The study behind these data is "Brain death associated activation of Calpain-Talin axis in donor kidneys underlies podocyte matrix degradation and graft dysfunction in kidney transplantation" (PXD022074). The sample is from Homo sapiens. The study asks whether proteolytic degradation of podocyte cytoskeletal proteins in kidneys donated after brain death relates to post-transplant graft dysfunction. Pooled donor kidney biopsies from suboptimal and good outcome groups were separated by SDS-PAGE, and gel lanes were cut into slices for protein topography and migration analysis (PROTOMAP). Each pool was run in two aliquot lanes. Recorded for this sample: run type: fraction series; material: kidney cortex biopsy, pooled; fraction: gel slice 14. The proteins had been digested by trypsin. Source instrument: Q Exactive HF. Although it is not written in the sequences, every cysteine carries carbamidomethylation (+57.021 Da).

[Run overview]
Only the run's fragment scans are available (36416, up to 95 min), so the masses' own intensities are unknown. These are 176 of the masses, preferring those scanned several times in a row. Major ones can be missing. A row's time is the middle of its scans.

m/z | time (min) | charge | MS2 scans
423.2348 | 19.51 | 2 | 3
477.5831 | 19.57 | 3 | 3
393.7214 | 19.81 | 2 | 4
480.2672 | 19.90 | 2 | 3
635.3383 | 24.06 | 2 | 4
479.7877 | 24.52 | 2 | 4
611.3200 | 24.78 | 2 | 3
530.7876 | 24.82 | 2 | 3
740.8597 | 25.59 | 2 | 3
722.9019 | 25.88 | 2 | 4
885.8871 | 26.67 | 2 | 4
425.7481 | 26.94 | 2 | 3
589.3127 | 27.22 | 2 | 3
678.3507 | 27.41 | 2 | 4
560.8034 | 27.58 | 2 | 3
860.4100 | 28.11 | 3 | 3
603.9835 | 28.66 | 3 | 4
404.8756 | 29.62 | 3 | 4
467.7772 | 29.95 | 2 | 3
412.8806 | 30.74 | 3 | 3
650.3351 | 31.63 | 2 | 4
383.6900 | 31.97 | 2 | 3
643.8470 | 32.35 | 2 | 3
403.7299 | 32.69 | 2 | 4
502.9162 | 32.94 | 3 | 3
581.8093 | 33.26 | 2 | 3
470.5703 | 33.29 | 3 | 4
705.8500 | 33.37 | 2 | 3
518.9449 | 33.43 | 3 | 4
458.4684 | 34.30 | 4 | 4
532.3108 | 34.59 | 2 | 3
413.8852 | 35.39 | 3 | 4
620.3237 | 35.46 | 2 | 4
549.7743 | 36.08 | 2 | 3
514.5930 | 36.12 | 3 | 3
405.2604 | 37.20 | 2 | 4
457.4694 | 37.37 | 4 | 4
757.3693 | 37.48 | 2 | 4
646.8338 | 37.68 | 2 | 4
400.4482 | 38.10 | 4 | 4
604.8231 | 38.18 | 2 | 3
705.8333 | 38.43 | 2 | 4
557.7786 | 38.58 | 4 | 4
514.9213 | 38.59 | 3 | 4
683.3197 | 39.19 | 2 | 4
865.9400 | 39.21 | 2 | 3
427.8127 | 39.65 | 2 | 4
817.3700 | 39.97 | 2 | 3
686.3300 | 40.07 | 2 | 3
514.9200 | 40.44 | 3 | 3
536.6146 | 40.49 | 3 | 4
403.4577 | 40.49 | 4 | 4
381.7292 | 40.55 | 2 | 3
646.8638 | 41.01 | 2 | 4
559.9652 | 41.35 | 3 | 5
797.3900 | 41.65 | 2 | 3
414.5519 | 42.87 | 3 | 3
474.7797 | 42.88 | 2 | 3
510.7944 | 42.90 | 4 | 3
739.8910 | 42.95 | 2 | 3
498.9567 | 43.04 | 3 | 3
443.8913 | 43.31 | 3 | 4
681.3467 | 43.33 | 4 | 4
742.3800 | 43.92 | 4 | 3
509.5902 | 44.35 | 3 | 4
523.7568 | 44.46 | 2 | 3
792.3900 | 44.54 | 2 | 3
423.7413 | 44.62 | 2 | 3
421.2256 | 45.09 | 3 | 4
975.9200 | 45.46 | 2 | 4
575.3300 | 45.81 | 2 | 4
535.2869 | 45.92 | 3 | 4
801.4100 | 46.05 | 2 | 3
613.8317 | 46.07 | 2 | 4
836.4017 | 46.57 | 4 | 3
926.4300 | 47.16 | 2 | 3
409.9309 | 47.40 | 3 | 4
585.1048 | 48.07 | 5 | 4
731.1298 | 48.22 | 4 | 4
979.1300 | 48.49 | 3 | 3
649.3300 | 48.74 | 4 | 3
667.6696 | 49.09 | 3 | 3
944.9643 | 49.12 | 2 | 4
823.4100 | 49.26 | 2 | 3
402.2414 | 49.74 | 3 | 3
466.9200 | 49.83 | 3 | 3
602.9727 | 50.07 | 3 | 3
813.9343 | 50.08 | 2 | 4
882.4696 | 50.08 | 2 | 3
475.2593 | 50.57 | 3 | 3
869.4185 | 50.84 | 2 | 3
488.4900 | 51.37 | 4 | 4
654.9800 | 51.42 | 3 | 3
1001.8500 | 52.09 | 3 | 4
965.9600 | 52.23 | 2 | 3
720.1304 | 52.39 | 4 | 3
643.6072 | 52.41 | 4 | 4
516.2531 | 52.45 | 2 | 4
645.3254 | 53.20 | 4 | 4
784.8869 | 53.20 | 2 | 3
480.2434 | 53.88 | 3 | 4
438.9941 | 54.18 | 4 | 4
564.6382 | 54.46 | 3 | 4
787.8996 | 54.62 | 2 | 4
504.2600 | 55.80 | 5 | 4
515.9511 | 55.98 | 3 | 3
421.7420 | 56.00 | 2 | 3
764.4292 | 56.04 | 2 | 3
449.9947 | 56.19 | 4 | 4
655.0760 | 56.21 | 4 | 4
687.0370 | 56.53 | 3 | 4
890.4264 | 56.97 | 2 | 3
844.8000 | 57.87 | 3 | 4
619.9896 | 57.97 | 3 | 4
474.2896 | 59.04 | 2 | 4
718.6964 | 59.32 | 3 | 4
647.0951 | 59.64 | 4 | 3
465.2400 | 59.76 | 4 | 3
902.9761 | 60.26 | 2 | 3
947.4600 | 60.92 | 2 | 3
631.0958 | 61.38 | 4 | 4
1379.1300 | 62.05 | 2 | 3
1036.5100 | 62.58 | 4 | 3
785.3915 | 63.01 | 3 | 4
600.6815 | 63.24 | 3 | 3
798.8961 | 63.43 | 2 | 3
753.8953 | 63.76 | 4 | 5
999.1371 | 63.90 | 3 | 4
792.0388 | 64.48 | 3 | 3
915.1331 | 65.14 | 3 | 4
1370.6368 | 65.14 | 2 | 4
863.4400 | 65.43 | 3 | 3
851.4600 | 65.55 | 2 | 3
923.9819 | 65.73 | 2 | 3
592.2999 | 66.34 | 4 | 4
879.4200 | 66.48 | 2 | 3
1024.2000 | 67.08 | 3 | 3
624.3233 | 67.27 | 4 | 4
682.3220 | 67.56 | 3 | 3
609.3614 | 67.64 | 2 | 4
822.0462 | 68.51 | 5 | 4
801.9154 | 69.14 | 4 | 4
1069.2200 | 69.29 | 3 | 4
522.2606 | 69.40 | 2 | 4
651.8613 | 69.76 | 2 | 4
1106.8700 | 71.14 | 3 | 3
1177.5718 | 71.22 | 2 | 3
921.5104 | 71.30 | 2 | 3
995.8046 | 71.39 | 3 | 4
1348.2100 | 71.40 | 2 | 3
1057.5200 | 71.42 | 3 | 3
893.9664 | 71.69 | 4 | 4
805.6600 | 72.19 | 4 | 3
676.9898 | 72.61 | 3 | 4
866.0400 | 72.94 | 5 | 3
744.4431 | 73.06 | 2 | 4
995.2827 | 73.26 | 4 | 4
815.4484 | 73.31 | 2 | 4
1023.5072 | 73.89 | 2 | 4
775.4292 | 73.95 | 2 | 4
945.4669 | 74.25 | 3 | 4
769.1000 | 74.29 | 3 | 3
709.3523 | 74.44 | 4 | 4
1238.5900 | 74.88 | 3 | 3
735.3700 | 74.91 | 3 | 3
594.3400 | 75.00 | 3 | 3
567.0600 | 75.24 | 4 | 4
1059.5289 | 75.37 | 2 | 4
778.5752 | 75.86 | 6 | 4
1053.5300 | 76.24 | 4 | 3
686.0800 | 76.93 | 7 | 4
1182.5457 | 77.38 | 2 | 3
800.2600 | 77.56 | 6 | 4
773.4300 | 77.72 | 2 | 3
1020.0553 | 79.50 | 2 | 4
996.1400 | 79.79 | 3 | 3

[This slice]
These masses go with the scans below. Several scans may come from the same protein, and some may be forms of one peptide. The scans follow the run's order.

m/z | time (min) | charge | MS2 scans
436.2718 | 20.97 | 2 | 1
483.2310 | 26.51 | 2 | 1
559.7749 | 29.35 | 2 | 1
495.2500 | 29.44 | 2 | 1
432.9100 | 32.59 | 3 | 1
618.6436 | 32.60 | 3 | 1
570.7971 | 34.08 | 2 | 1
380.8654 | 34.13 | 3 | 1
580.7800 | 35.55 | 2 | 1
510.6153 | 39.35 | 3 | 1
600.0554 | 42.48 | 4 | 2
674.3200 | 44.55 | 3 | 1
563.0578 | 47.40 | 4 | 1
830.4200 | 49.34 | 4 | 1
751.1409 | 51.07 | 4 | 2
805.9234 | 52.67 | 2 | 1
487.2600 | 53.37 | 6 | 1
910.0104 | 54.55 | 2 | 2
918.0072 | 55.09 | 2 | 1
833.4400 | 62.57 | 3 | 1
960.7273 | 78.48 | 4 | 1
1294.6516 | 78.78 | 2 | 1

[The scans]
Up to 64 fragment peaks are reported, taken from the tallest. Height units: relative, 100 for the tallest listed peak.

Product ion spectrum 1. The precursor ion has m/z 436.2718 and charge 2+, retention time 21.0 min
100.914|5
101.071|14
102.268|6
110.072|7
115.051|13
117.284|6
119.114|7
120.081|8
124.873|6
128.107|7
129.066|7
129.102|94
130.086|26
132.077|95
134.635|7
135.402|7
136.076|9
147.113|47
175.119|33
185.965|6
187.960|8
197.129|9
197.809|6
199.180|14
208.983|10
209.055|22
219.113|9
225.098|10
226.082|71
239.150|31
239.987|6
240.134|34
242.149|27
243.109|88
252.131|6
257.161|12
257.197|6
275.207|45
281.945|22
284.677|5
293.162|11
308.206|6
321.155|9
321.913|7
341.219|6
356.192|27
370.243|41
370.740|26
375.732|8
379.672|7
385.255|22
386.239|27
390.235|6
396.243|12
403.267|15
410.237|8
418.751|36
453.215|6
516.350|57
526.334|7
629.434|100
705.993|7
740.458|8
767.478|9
Putative IDs:
1. NQLIQKK (confidence 0.99)
From: Glutaryl-CoA dehydrogenase, mitochondrial (GCDH, Q92947)
Peak assignments: 147.113 y1, 275.207 y2, 403.267 y3, 516.350 y4, 629.434 y5, 243.109 b2, 356.192 b3, 129.102 y1-H2O, 130.086 y1-NH3, 257.197 y2-H2O, 385.255 y3-H2O, 386.239 y3-NH3, 370.740 y6-NH3^2, 225.098 b2-H2O, 226.082 b2-NH3, 242.149 internal QL, 257.161 internal QK, 370.243 internal IQK, 101.071 immonium Q

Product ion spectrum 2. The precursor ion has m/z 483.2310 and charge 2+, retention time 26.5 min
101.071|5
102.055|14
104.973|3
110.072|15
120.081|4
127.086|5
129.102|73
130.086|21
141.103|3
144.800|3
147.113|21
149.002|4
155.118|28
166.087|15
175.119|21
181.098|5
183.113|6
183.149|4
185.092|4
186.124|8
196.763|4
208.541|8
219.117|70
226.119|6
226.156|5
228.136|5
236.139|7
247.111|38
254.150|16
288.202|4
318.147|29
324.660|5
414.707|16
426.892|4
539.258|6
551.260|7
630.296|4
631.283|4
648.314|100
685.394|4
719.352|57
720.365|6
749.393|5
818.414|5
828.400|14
Putative IDs:
1. M(ox)VAPSMASR (confidence 0.99)
From: Acyl-CoA dehydrogenase family member 10 (ACAD10, Q6JQN1)
Peak assignments: 175.119 y1, 551.260 y5, 648.314 y6, 324.660 y6^2, 719.352 y7, 818.414 y8, 247.111 b2, 318.147 b3, 630.296 y6-H2O, 631.283 y6-NH3, 183.113 b2-CH4SO, 254.150 b3-CH4SO, 219.117 a2, 185.092 internal PS

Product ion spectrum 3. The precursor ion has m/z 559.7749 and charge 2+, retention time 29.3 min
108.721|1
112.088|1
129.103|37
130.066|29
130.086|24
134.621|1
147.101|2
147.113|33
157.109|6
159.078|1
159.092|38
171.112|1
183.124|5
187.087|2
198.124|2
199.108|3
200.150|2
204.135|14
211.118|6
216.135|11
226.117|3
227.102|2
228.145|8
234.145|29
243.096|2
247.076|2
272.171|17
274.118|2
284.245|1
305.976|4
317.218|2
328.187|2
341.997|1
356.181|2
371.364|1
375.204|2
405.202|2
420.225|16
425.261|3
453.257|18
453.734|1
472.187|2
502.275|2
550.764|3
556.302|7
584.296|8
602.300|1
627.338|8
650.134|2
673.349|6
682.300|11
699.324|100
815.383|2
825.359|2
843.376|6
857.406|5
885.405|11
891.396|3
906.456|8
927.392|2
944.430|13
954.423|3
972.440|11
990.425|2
Putative IDs:
1. RAPQMDWSK (confidence 0.99)
From: Na(+)/H(+) exchange regulatory cofactor NHE-RF1 (NHERF1, O14745)
Peak assignments: 147.113 y1, 234.145 y2, 420.225 y3, 891.396 y7, 228.145 b2, 453.257 b4, 584.296 b5, 699.324 b6, 885.405 b7, 972.440 b8, 129.103 y1-H2O, 130.086 y1-NH3, 216.135 y2-H2O, 944.430 y8-H2O, 211.118 b2-NH3, 682.300 b6-NH3, 954.423 b8-H2O, 200.150 a2, 425.261 a4, 556.302 a5, 857.406 a7, 550.764 prec-H2O^2, 198.124 internal PQ-CO, 226.117 internal PQ, 247.076 internal MD, 274.118 internal WS, 472.187 internal PQMD, 112.088 immonium R-NH3, 159.092 immonium W

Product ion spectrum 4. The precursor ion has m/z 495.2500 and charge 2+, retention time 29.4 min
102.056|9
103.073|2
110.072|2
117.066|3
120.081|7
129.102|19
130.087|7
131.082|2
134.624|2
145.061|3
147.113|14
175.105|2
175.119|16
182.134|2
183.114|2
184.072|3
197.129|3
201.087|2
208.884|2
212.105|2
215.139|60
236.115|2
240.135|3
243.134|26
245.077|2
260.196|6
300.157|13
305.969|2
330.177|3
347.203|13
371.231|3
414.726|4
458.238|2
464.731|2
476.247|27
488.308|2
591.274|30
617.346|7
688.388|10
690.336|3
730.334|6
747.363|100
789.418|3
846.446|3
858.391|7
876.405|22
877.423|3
Putative IDs:
1. LEGVDEATR (confidence 0.99)
From: NADPH:adrenodoxin oxidoreductase, mitochondrial (FDXR, P22570)
Peak assignments: 175.119 y1, 347.203 y3, 476.247 y4, 591.274 y5, 690.336 y6, 747.363 y7, 876.405 y8, 243.134 b2, 300.157 b3, 330.177 y3-NH3, 458.238 y4-H2O, 730.334 y7-NH3, 858.391 y8-H2O, 215.139 a2, 201.087 internal EA, 245.077 internal DE, 102.056 immonium E

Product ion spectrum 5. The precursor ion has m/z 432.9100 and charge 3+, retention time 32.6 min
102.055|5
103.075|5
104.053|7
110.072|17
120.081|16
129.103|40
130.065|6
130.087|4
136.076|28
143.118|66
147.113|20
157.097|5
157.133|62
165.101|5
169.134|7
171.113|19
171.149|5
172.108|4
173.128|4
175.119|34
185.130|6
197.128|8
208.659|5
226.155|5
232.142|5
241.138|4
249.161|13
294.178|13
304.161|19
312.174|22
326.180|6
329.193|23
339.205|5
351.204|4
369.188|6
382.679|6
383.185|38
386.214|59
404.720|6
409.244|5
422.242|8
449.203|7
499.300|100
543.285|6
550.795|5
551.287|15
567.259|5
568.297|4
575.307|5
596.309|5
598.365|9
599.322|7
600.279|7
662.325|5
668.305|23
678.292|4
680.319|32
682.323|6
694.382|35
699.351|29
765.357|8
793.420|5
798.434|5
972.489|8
Putative IDs:
1. VPKENMVLGPGR (confidence 0.99)
From: Acyl-CoA dehydrogenase family member 10 (ACAD10, Q6JQN1)
Peak assignments: 175.119 y1, 232.142 y2, 329.193 y3, 165.101 y3^2, 386.214 y4, 499.300 y5, 598.365 y6, 972.489 y9, 550.795 y10^2, 599.322 y11^2, 197.128 b2, 699.351 b6, 369.188 y4-NH3, 551.287 b5-NH3, 682.323 b6-NH3, 169.134 a2, 600.279 internal PKENM, 102.055 immonium E, 104.053 immonium M

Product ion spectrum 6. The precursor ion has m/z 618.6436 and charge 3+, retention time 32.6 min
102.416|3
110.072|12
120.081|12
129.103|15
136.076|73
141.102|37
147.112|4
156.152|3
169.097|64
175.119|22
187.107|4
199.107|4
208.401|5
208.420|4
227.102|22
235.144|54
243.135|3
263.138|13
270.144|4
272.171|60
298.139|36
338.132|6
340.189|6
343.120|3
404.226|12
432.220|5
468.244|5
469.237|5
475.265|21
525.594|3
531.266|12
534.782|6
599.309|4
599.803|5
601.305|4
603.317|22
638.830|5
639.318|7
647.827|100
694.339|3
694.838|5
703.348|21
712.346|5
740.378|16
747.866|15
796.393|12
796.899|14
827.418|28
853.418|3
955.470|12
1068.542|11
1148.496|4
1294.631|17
Putative IDs:
1. VYPAEPELQSHQASAAR (confidence 0.99)
From: Acyl-CoA dehydrogenase family member 10 (ACAD10, Q6JQN1)
Peak assignments: 175.119 y1, 404.226 y4, 475.265 y5, 603.317 y6, 740.378 y7, 827.418 y8, 955.470 y9, 1068.542 y10, 534.782 y10^2, 599.309 y11^2, 1294.631 y12, 647.827 y12^2, 712.346 y13^2, 747.866 y14^2, 796.393 y15^2, 531.266 y15^3, 263.138 b2, 469.237 y9-H2O^2, 638.830 y12-H2O^2, 703.348 y13-H2O^2, 639.318 b6-H2O, 235.144 a2, 141.102 internal PA-CO, 169.097 internal PA, 199.107 internal EP-CO, 227.102 internal EP, 243.135 internal EL, 298.139 internal PAE, 340.189 internal PEL, 468.244 internal PELQ, 110.072 immonium H, 136.076 immonium Y, 796.899 y15^2 iso1

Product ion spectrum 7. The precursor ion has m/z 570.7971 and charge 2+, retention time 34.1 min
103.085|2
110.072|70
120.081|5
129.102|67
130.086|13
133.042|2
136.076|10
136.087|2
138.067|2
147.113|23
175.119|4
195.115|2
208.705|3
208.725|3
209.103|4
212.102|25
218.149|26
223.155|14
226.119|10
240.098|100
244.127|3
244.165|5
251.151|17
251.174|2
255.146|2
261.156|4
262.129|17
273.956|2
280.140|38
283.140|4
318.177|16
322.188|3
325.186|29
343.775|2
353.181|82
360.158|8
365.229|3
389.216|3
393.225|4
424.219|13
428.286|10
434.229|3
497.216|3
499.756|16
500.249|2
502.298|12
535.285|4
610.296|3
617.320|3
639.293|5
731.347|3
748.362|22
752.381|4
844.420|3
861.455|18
Putative IDs:
1. AAHLMDLAGNK (confidence 0.99)
From: Acyl-CoA dehydrogenase family member 10 (ACAD10, Q6JQN1)
Peak assignments: 147.113 y1, 261.156 y2, 318.177 y3, 389.216 y4, 502.298 y5, 617.320 y6, 748.362 y7, 861.455 y8, 499.756 y9^2, 535.285 y10^2, 280.140 b3, 393.225 b4, 639.293 b6, 752.381 b7, 129.102 y1-H2O, 130.086 y1-NH3, 244.127 y2-NH3, 731.347 y7-NH3, 844.420 y8-NH3, 262.129 b3-H2O, 365.229 a4, 322.188 internal AHL, 360.158 internal LMD, 497.216 internal HLMD, 110.072 immonium H

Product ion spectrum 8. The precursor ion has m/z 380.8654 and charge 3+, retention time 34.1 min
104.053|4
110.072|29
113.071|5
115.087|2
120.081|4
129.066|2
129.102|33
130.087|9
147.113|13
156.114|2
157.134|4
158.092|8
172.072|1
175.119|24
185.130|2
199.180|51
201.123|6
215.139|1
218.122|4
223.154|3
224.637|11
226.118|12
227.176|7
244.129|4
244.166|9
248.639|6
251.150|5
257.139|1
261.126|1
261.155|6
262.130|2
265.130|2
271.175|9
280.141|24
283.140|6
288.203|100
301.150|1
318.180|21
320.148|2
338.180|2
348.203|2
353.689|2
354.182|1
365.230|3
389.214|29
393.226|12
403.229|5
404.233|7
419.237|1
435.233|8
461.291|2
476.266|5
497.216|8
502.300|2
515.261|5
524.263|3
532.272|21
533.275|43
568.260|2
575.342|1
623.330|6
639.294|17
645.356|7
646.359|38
The same neutral mass as scan 7, at another charge and at about the same time. Shared peaks include scan 7's b3, b4, b6, y1, y2, y3, y4 and y5.
Putative IDs:
1. AAHLMDLAGNK (confidence 0.99)
From: Acyl-CoA dehydrogenase family member 10 (ACAD10, Q6JQN1)
Peak assignments: 147.113 y1, 261.155 y2, 318.180 y3, 389.214 y4, 502.300 y5, 280.141 b3, 393.226 b4, 524.263 b5, 639.294 b6, 320.148 b6^2, 129.102 y1-H2O, 130.087 y1-NH3, 244.129 y2-NH3, 301.150 y3-NH3, 262.130 b3-H2O, 115.087 a2, 365.230 a4, 497.216 internal HLMD, 104.053 immonium M, 110.072 immonium H

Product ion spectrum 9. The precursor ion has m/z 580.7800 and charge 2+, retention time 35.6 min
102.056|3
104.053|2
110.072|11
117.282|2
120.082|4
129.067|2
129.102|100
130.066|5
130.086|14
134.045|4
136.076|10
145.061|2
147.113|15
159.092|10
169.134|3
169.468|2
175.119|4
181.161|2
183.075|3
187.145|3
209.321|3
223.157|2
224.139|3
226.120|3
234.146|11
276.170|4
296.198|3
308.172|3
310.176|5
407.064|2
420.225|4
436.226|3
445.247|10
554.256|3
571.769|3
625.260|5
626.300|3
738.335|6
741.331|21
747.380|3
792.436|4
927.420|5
Against scan 3, this peptide measures about 42.01 Da heavier. The peaks in common include scan 3's y1, y2 and y3. Shifted by that mass: scan 3's b5 to 626.300, b6 to 741.331, b7 to 927.420.
Putative IDs:
1. (+26)-RAPQM(ox)DWSK (confidence 0.80)
From: Na(+)/H(+) exchange regulatory cofactor NHE-RF1 (NHERF1, O14745), if the peptide is right
Peak assignments: 147.113 y1, 234.146 y2, 420.225 y3, 626.300 b5, 741.331 b6, 927.420 b7, 129.102 y1-H2O, 130.086 y1-NH3, 571.769 prec-H2O^2, 104.053 immonium M, 159.092 immonium W

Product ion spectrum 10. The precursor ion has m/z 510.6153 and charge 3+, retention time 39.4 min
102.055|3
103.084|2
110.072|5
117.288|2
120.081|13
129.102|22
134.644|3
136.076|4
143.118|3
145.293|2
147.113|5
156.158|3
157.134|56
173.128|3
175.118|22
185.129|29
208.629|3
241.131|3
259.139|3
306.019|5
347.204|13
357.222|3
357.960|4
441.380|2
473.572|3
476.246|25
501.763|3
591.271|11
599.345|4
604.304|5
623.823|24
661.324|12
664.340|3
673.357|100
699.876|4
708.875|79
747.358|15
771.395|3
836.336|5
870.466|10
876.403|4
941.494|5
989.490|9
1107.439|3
Against scan 4, the neutral mass is about 540.34 Da heavier. Shared peaks include scan 4's y1, y3, y4, y5, y7 and y8.
Putative IDs:
1. LAVTRLEGVDEATR (confidence 0.99)
From: NADPH:adrenodoxin oxidoreductase, mitochondrial (FDXR, P22570)
Peak assignments: 175.118 y1, 347.204 y3, 476.246 y4, 591.271 y5, 747.358 y7, 876.403 y8, 989.490 y9, 623.823 y11^2, 673.357 y12^2, 708.875 y13^2, 185.129 b2, 259.139 y2-NH3, 699.876 y13-H2O^2, 157.134 a2, 357.222 internal VTR, 102.055 immonium E

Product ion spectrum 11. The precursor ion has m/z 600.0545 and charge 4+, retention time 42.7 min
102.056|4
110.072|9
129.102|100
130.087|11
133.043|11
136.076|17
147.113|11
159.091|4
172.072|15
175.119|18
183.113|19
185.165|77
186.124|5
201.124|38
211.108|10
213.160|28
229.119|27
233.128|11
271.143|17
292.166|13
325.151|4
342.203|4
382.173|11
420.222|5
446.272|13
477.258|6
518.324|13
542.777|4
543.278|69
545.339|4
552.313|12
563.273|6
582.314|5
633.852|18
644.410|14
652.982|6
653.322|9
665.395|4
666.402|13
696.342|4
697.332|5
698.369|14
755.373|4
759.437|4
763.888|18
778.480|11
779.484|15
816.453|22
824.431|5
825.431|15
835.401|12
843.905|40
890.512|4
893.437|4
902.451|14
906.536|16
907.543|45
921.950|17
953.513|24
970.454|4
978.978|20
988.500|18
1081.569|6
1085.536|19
Putative IDs:
1. IVEVNGVCMEGKQHGDVVSAIR (confidence 0.99)
From: Na(+)/H(+) exchange regulatory cofactor NHE-RF1 (NHERF1, O14745)
Peak assignments: 175.119 y1, 446.272 y4, 545.339 y5, 644.410 y6, 759.437 y7, 816.453 y8, 953.513 y9, 477.258 y9^2, 1081.569 y10, 633.852 y12^2, 698.369 y13^2, 763.888 y14^2, 843.905 y15^2, 893.437 y16^2, 921.950 y17^2, 978.978 y18^2, 652.982 y18^3, 213.160 b2, 342.203 b3, 755.373 y14-NH3^2, 835.401 y15-NH3^2, 970.454 y18-NH3^2, 185.165 a2, 102.056 immonium E, 110.072 immonium H, 133.043 immonium C(cam), 653.322 y18^3 iso1
Probable co-eluting peptide: YKQLLTYIR, 2+, precursor 599.35. Ions: 292.166 b2, 420.222 b3, 552.313 y4, 665.395 y5, 778.480 y6, 906.536 y7

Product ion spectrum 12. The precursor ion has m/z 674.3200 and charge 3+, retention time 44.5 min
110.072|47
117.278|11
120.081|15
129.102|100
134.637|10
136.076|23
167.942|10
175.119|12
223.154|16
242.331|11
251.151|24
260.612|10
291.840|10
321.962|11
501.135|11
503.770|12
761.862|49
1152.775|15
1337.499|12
Putative IDs: not identified

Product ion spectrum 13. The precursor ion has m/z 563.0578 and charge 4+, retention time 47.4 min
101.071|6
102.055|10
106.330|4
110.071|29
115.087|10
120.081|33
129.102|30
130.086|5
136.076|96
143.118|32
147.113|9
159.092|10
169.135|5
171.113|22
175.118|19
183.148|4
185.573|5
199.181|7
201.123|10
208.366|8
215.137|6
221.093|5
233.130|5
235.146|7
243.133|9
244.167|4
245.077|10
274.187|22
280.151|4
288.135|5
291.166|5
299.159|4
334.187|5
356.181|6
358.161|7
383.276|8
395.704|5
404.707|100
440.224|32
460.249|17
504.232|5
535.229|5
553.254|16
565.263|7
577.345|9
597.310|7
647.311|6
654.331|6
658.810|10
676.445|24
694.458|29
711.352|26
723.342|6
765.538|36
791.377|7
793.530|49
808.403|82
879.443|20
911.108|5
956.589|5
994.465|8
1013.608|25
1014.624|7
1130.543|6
Putative IDs:
1. IIRPLTVYGLEDAPGGHGEVR (confidence 0.99)
From: Acyl-CoA dehydrogenase family member 10 (ACAD10, Q6JQN1)
Peak assignments: 175.118 y1, 274.187 y2, 460.249 y4, 597.310 y5, 299.159 y5^2, 654.331 y6, 711.352 y7, 356.181 y7^2, 808.403 y8, 404.707 y8^2, 879.443 y9, 440.224 y9^2, 994.465 y10, 647.311 y13^2, 383.276 b3, 694.458 b6, 793.530 b7, 956.589 b8, 1013.608 b9, 791.377 y8-NH3, 395.704 y8-H2O^2, 553.254 y11-H2O^2, 676.445 b6-H2O, 199.181 a2, 143.118 internal GL-CO, 171.113 internal GL, 201.123 internal TV, 215.137 internal LT, 221.093 internal YG, 243.133 internal LE, 245.077 internal ED, 358.161 internal LED, 102.055 immonium E, 110.071 immonium H, 136.076 immonium Y

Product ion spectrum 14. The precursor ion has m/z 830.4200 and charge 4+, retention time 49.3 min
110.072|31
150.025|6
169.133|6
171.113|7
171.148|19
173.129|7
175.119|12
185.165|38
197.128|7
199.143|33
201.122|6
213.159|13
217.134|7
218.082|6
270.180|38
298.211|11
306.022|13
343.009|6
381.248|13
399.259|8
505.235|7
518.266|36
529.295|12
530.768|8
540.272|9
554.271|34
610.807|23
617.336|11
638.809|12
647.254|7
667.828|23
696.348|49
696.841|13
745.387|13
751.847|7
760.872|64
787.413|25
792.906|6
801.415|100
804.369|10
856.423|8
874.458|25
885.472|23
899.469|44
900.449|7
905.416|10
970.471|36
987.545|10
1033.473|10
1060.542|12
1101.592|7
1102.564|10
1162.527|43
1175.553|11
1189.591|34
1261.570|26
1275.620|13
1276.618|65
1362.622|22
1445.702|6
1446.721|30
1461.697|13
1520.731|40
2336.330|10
Putative IDs:
1. CRVIPSQEHLNGPLPVPFTN(deam)GEIQKENSR picked at isotope +1 (confidence 0.90)
From: Na(+)/H(+) exchange regulatory cofactor NHE-RF1 (NHERF1, O14745)
Peak assignments: 175.119 y1, 505.235 y4, 874.458 y7, 1060.542 y9, 530.768 y9^2, 1175.553 y10, 1276.618 y11, 638.809 y11^2, 1520.731 y13, 760.872 y13^2, 529.295 b4, 970.471 b8, 554.271 b9^2, 610.807 b10^2, 667.828 b11^2, 696.348 b12^2, 801.415 b14^2, 899.469 b16^2, 792.906 b14-NH3^2, 169.133 internal PV-CO, 185.165 internal VI-CO, 197.128 internal PV, 213.159 internal VI, 110.072 immonium H

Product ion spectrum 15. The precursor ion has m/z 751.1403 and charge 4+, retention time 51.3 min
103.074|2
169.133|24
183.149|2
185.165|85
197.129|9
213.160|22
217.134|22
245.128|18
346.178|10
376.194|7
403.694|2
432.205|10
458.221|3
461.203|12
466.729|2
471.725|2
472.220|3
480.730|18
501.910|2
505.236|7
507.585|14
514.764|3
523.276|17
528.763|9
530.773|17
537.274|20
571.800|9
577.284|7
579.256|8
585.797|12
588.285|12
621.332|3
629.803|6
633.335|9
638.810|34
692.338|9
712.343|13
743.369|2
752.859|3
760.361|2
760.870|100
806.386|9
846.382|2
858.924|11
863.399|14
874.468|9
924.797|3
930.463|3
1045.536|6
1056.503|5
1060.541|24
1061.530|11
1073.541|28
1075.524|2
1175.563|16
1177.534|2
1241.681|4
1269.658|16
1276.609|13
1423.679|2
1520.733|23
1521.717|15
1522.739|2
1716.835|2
Putative IDs:
1. VIPSQEHLNGPLPVPFTN(deam)GEIQKENSR (confidence 0.90)
From: Na(+)/H(+) exchange regulatory cofactor NHE-RF1 (NHERF1, O14745)
Peak assignments: 376.194 y3, 505.236 y4, 633.335 y5, 874.468 y7, 1060.541 y9, 530.773 y9^2, 1175.563 y10, 588.285 y10^2, 1276.609 y11, 638.810 y11^2, 1423.679 y12, 712.343 y12^2, 1520.733 y13, 760.870 y13^2, 507.585 y13^3, 858.924 y15^2, 930.463 y25^3, 213.160 b2, 629.803 y11-H2O^2, 185.165 a2, 169.133 internal PV-CO, 197.129 internal PV, 217.134 internal PF-CO, 245.128 internal PF, 346.178 internal PFT, 461.203 internal PFTN(deam), 579.256 internal PSQEH, 692.338 internal PSQEHL

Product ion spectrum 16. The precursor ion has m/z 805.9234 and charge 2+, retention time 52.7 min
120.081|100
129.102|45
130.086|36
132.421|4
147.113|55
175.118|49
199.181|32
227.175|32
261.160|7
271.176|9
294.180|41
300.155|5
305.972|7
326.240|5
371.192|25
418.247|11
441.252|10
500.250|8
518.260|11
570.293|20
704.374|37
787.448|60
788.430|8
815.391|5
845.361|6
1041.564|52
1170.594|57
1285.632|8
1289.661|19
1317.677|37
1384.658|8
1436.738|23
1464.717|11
Putative IDs:
1. LLVVDRETDEFFK (confidence 0.99)
From: Na(+)/H(+) exchange regulatory cofactor NHE-RF1 (NHERF1, O14745)
Peak assignments: 147.113 y1, 294.180 y2, 441.252 y3, 570.293 y4, 1384.658 y11, 227.175 b2, 326.240 b3, 1041.564 b9, 1170.594 b10, 1317.677 b11, 1464.717 b12, 129.102 y1-H2O, 130.086 y1-NH3, 199.181 a2, 1436.738 a12, 500.250 internal VDRE, 120.081 immonium F

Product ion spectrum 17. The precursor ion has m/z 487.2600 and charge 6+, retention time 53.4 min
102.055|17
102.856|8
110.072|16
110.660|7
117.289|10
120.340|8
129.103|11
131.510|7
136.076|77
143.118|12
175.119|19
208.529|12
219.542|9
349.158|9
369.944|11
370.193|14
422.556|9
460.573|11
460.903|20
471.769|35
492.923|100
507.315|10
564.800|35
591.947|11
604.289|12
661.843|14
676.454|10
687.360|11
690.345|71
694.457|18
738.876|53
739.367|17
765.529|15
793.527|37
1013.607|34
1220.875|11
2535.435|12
Putative IDs:
1. IIRPLTVYGLEDAPGGHGEVRFEHVR picked at isotope +1 (confidence 0.90)
From: Acyl-CoA dehydrogenase family member 10 (ACAD10, Q6JQN1)
Peak assignments: 175.119 y1, 687.360 y5, 471.769 y7^2, 564.800 y9^2, 422.556 y10^3, 661.843 y11^2, 690.345 y12^2, 460.573 y12^3, 738.876 y13^2, 492.923 y13^3, 694.457 b6, 793.527 b7, 1013.607 b9, 507.315 b9^2, 676.454 b6-H2O, 102.055 immonium E, 110.072 immonium H, 136.076 immonium Y, 460.903 y12^3 iso1

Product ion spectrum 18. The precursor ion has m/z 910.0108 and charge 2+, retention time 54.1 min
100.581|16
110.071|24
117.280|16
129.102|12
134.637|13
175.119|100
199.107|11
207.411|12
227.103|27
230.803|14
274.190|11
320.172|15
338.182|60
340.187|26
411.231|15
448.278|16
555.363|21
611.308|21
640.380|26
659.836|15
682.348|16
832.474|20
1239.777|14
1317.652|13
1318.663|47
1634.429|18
Putative IDs:
1. (+26)-EALAEAALESPRPALVR (confidence 0.90)
From: Na(+)/H(+) exchange regulatory cofactor NHE-RF1 (NHERF1, O14745)
Peak assignments: 175.119 y1, 274.190 y2, 555.363 y5, 448.278 y8^2, 640.380 y12^2, 832.474 y16^2, 227.103 b2, 340.187 b3, 611.308 b6, 682.348 b7, 199.107 a2

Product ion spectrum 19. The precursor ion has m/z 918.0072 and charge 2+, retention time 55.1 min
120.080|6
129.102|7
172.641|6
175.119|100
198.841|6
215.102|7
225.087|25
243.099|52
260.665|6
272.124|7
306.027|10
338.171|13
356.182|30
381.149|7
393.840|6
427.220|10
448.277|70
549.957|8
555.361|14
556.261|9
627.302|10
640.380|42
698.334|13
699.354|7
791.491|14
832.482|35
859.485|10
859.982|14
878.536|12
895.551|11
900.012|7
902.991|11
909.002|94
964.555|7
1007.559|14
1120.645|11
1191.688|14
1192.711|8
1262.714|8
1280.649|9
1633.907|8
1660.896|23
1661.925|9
Against scan 18, the neutral mass is about 15.99 Da heavier. The peaks in common include that scan's y1, y5, y8^2, y12^2 and y16^2. Shifted by that mass: that scan's b2 to 243.099, b3 to 356.182, b6 to 627.302, b7 to 698.334.
Putative IDs:
1. (ac)-EALAEAALESPRPALVR (confidence 0.85)
From: Na(+)/H(+) exchange regulatory cofactor NHE-RF1 (NHERF1, O14745)
Peak assignments: 175.119 y1, 555.361 y5, 895.551 y8, 448.277 y8^2, 640.380 y12^2, 832.482 y16^2, 243.099 b2, 356.182 b3, 427.220 b4, 556.261 b5, 627.302 b6, 698.334 b7, 1280.649 b12, 1660.896 b16, 791.491 y7-NH3, 1007.559 y9-NH3, 1120.645 y10-NH3, 1191.688 y11-NH3, 1262.714 y12-NH3, 225.087 b2-H2O, 338.171 b3-H2O, 215.102 a2, 909.002 prec-H2O^2, 272.124 internal AEA

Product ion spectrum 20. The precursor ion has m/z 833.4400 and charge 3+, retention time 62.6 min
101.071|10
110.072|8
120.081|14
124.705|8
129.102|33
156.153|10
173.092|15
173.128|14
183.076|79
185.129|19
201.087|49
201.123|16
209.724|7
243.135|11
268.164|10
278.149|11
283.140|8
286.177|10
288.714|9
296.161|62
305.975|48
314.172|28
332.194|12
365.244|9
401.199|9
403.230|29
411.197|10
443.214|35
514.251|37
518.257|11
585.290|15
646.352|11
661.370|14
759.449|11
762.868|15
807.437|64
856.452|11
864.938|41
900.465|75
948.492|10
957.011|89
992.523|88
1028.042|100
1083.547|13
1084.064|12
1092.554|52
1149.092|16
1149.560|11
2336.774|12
Putative IDs:
1. LSLSNMHTAQLELTQANLQKEK picked at isotope +1 (confidence 0.60)
From: Pericentrin (PCNT, O95613), if the peptide is right
Peak assignments: 759.449 y6, 807.437 y14^2, 1092.554 y19^2, 1149.092 y20^2, 201.123 b2, 1083.547 b10, 129.102 y1-H2O, 1084.064 y19-NH3^2, 173.128 a2, 101.071 immonium Q, 110.072 immonium H

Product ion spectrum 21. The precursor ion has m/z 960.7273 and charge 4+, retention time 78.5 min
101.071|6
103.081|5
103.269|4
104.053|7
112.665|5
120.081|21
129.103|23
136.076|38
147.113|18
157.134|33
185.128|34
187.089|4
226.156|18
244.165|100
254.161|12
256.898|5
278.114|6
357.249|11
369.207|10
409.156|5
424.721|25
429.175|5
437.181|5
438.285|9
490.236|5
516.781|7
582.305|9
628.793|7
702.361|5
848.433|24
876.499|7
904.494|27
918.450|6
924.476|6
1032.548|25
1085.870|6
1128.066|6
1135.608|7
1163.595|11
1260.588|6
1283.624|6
Putative IDs:
1. IAPRPPNSAQMYNFTSFAMVLNEVDKDMESVIPK (confidence 0.90)
From: Oxysterol-binding protein-related protein 1 (OSBPL1A, Q9BXW6)
Peak assignments: 147.113 y1, 244.165 y2, 357.249 y3, 918.450 y8, 185.128 b2, 438.285 b4, 904.494 b9, 1032.548 b10, 516.781 b10^2, 1163.595 b11, 582.305 b11^2, 129.103 y1-H2O, 226.156 y2-H2O, 157.134 a2, 876.499 a9, 1135.608 a11, 254.161 internal PR, 278.114 internal YN, 409.156 internal MYN, 101.071 immonium Q, 104.053 immonium M, 120.081 immonium F, 136.076 immonium Y

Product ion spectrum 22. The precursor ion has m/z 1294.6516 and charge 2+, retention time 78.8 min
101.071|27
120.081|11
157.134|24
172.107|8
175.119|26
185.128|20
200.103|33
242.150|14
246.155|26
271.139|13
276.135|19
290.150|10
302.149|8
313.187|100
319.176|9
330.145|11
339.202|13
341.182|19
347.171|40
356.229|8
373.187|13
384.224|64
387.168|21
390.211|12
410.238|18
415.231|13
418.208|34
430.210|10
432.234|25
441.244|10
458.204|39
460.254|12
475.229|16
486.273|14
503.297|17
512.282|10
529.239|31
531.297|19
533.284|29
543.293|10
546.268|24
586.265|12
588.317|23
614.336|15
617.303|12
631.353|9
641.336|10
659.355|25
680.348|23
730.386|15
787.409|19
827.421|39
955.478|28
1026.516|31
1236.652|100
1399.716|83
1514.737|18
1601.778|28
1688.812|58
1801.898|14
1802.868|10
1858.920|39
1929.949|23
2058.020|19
Putative IDs:
1. AIQAFGAAGLSSDYPLAQFFTWAR (confidence 0.99)
From: Acyl-CoA dehydrogenase family member 10 (ACAD10, Q6JQN1)
Peak assignments: 175.119 y1, 246.155 y2, 432.234 y3, 533.284 y4, 680.348 y5, 827.421 y6, 955.478 y7, 1026.516 y8, 1236.652 y10, 1399.716 y11, 1514.737 y12, 1601.778 y13, 1688.812 y14, 1801.898 y15, 1858.920 y16, 1929.949 y17, 2058.020 y19, 185.128 b2, 313.187 b3, 384.224 b4, 531.297 b5, 588.317 b6, 659.355 b7, 730.386 b8, 787.409 b9, 641.336 b7-H2O, 157.134 a2, 356.229 a4, 503.297 a5, 631.353 a7, 172.107 internal QA-CO, 200.103 internal QA, 242.150 internal IQ, 276.135 internal QF, 347.171 internal QAF, 410.238 internal PLAQ, 460.254 internal IQAF, 101.071 immonium Q, 120.081 immonium F

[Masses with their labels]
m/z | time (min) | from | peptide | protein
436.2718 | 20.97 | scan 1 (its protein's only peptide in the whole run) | NQLIQKK | GCDH (rests on one peptide)
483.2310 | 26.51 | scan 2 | M(ox)VAPSMASR | ACAD10
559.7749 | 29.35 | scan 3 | RAPQMDWSK | NHERF1
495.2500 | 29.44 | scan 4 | LEGVDEATR | FDXR
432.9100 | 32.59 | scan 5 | VPKENMVLGPGR | ACAD10
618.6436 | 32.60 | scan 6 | VYPAEPELQSHQASAAR | ACAD10
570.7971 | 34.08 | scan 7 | AAHLMDLAGNK | ACAD10
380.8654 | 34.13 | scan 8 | AAHLMDLAGNK | ACAD10
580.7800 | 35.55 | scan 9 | (+26)-RAPQM(ox)DWSK (uncertain) | NHERF1, if the peptide is right
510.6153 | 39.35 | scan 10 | LAVTRLEGVDEATR | FDXR
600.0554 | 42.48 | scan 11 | IVEVNGVCMEGKQHGDVVSAIR | NHERF1
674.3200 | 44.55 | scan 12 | unassigned | -
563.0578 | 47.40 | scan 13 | IIRPLTVYGLEDAPGGHGEVR | ACAD10
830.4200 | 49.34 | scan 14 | CRVIPSQEHLNGPLPVPFTN(deam)GEIQKENSR picked at isotope +1 | NHERF1
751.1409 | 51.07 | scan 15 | VIPSQEHLNGPLPVPFTN(deam)GEIQKENSR | NHERF1
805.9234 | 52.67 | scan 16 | LLVVDRETDEFFK | NHERF1
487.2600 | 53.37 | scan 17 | IIRPLTVYGLEDAPGGHGEVRFEHVR picked at isotope +1 | ACAD10
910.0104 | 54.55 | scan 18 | (+26)-EALAEAALESPRPALVR | NHERF1
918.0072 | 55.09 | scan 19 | (ac)-EALAEAALESPRPALVR | NHERF1
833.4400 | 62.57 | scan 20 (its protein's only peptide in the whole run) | LSLSNMHTAQLELTQANLQKEK picked at isotope +1 (uncertain) | PCNT, if the peptide is right (rests on one peptide)
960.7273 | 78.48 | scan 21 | IAPRPPNSAQMYNFTSFAMVLNEVDKDMESVIPK | OSBPL1A
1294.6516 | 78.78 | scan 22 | AIQAFGAAGLSSDYPLAQFFTWAR | ACAD10

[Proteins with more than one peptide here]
- Scans 2, 5, 6, 7, 8, 13, 17 and 22: 7 peptides of Acyl-CoA dehydrogenase family member 10 (ACAD10, Q6JQN1). These scans cover residues 678-694, 868-905, 977-987, 998-1006 and 1011-1034 of its 1059 residues.
- Scans 3, 11, 14, 15, 16, 18 and 19: 6 peptides of Na(+)/H(+) exchange regulatory cofactor NHE-RF1 (NHERF1, O14745). These scans cover residues 199-220, 228-240, 242-287 and 342-350 of its 358 residues. Scan 9 may belong here too.
- Scans 4 and 10: 2 peptides of NADPH:adrenodoxin oxidoreductase, mitochondrial (FDXR, P22570). These scans cover residues 328-341 of its 491 residues.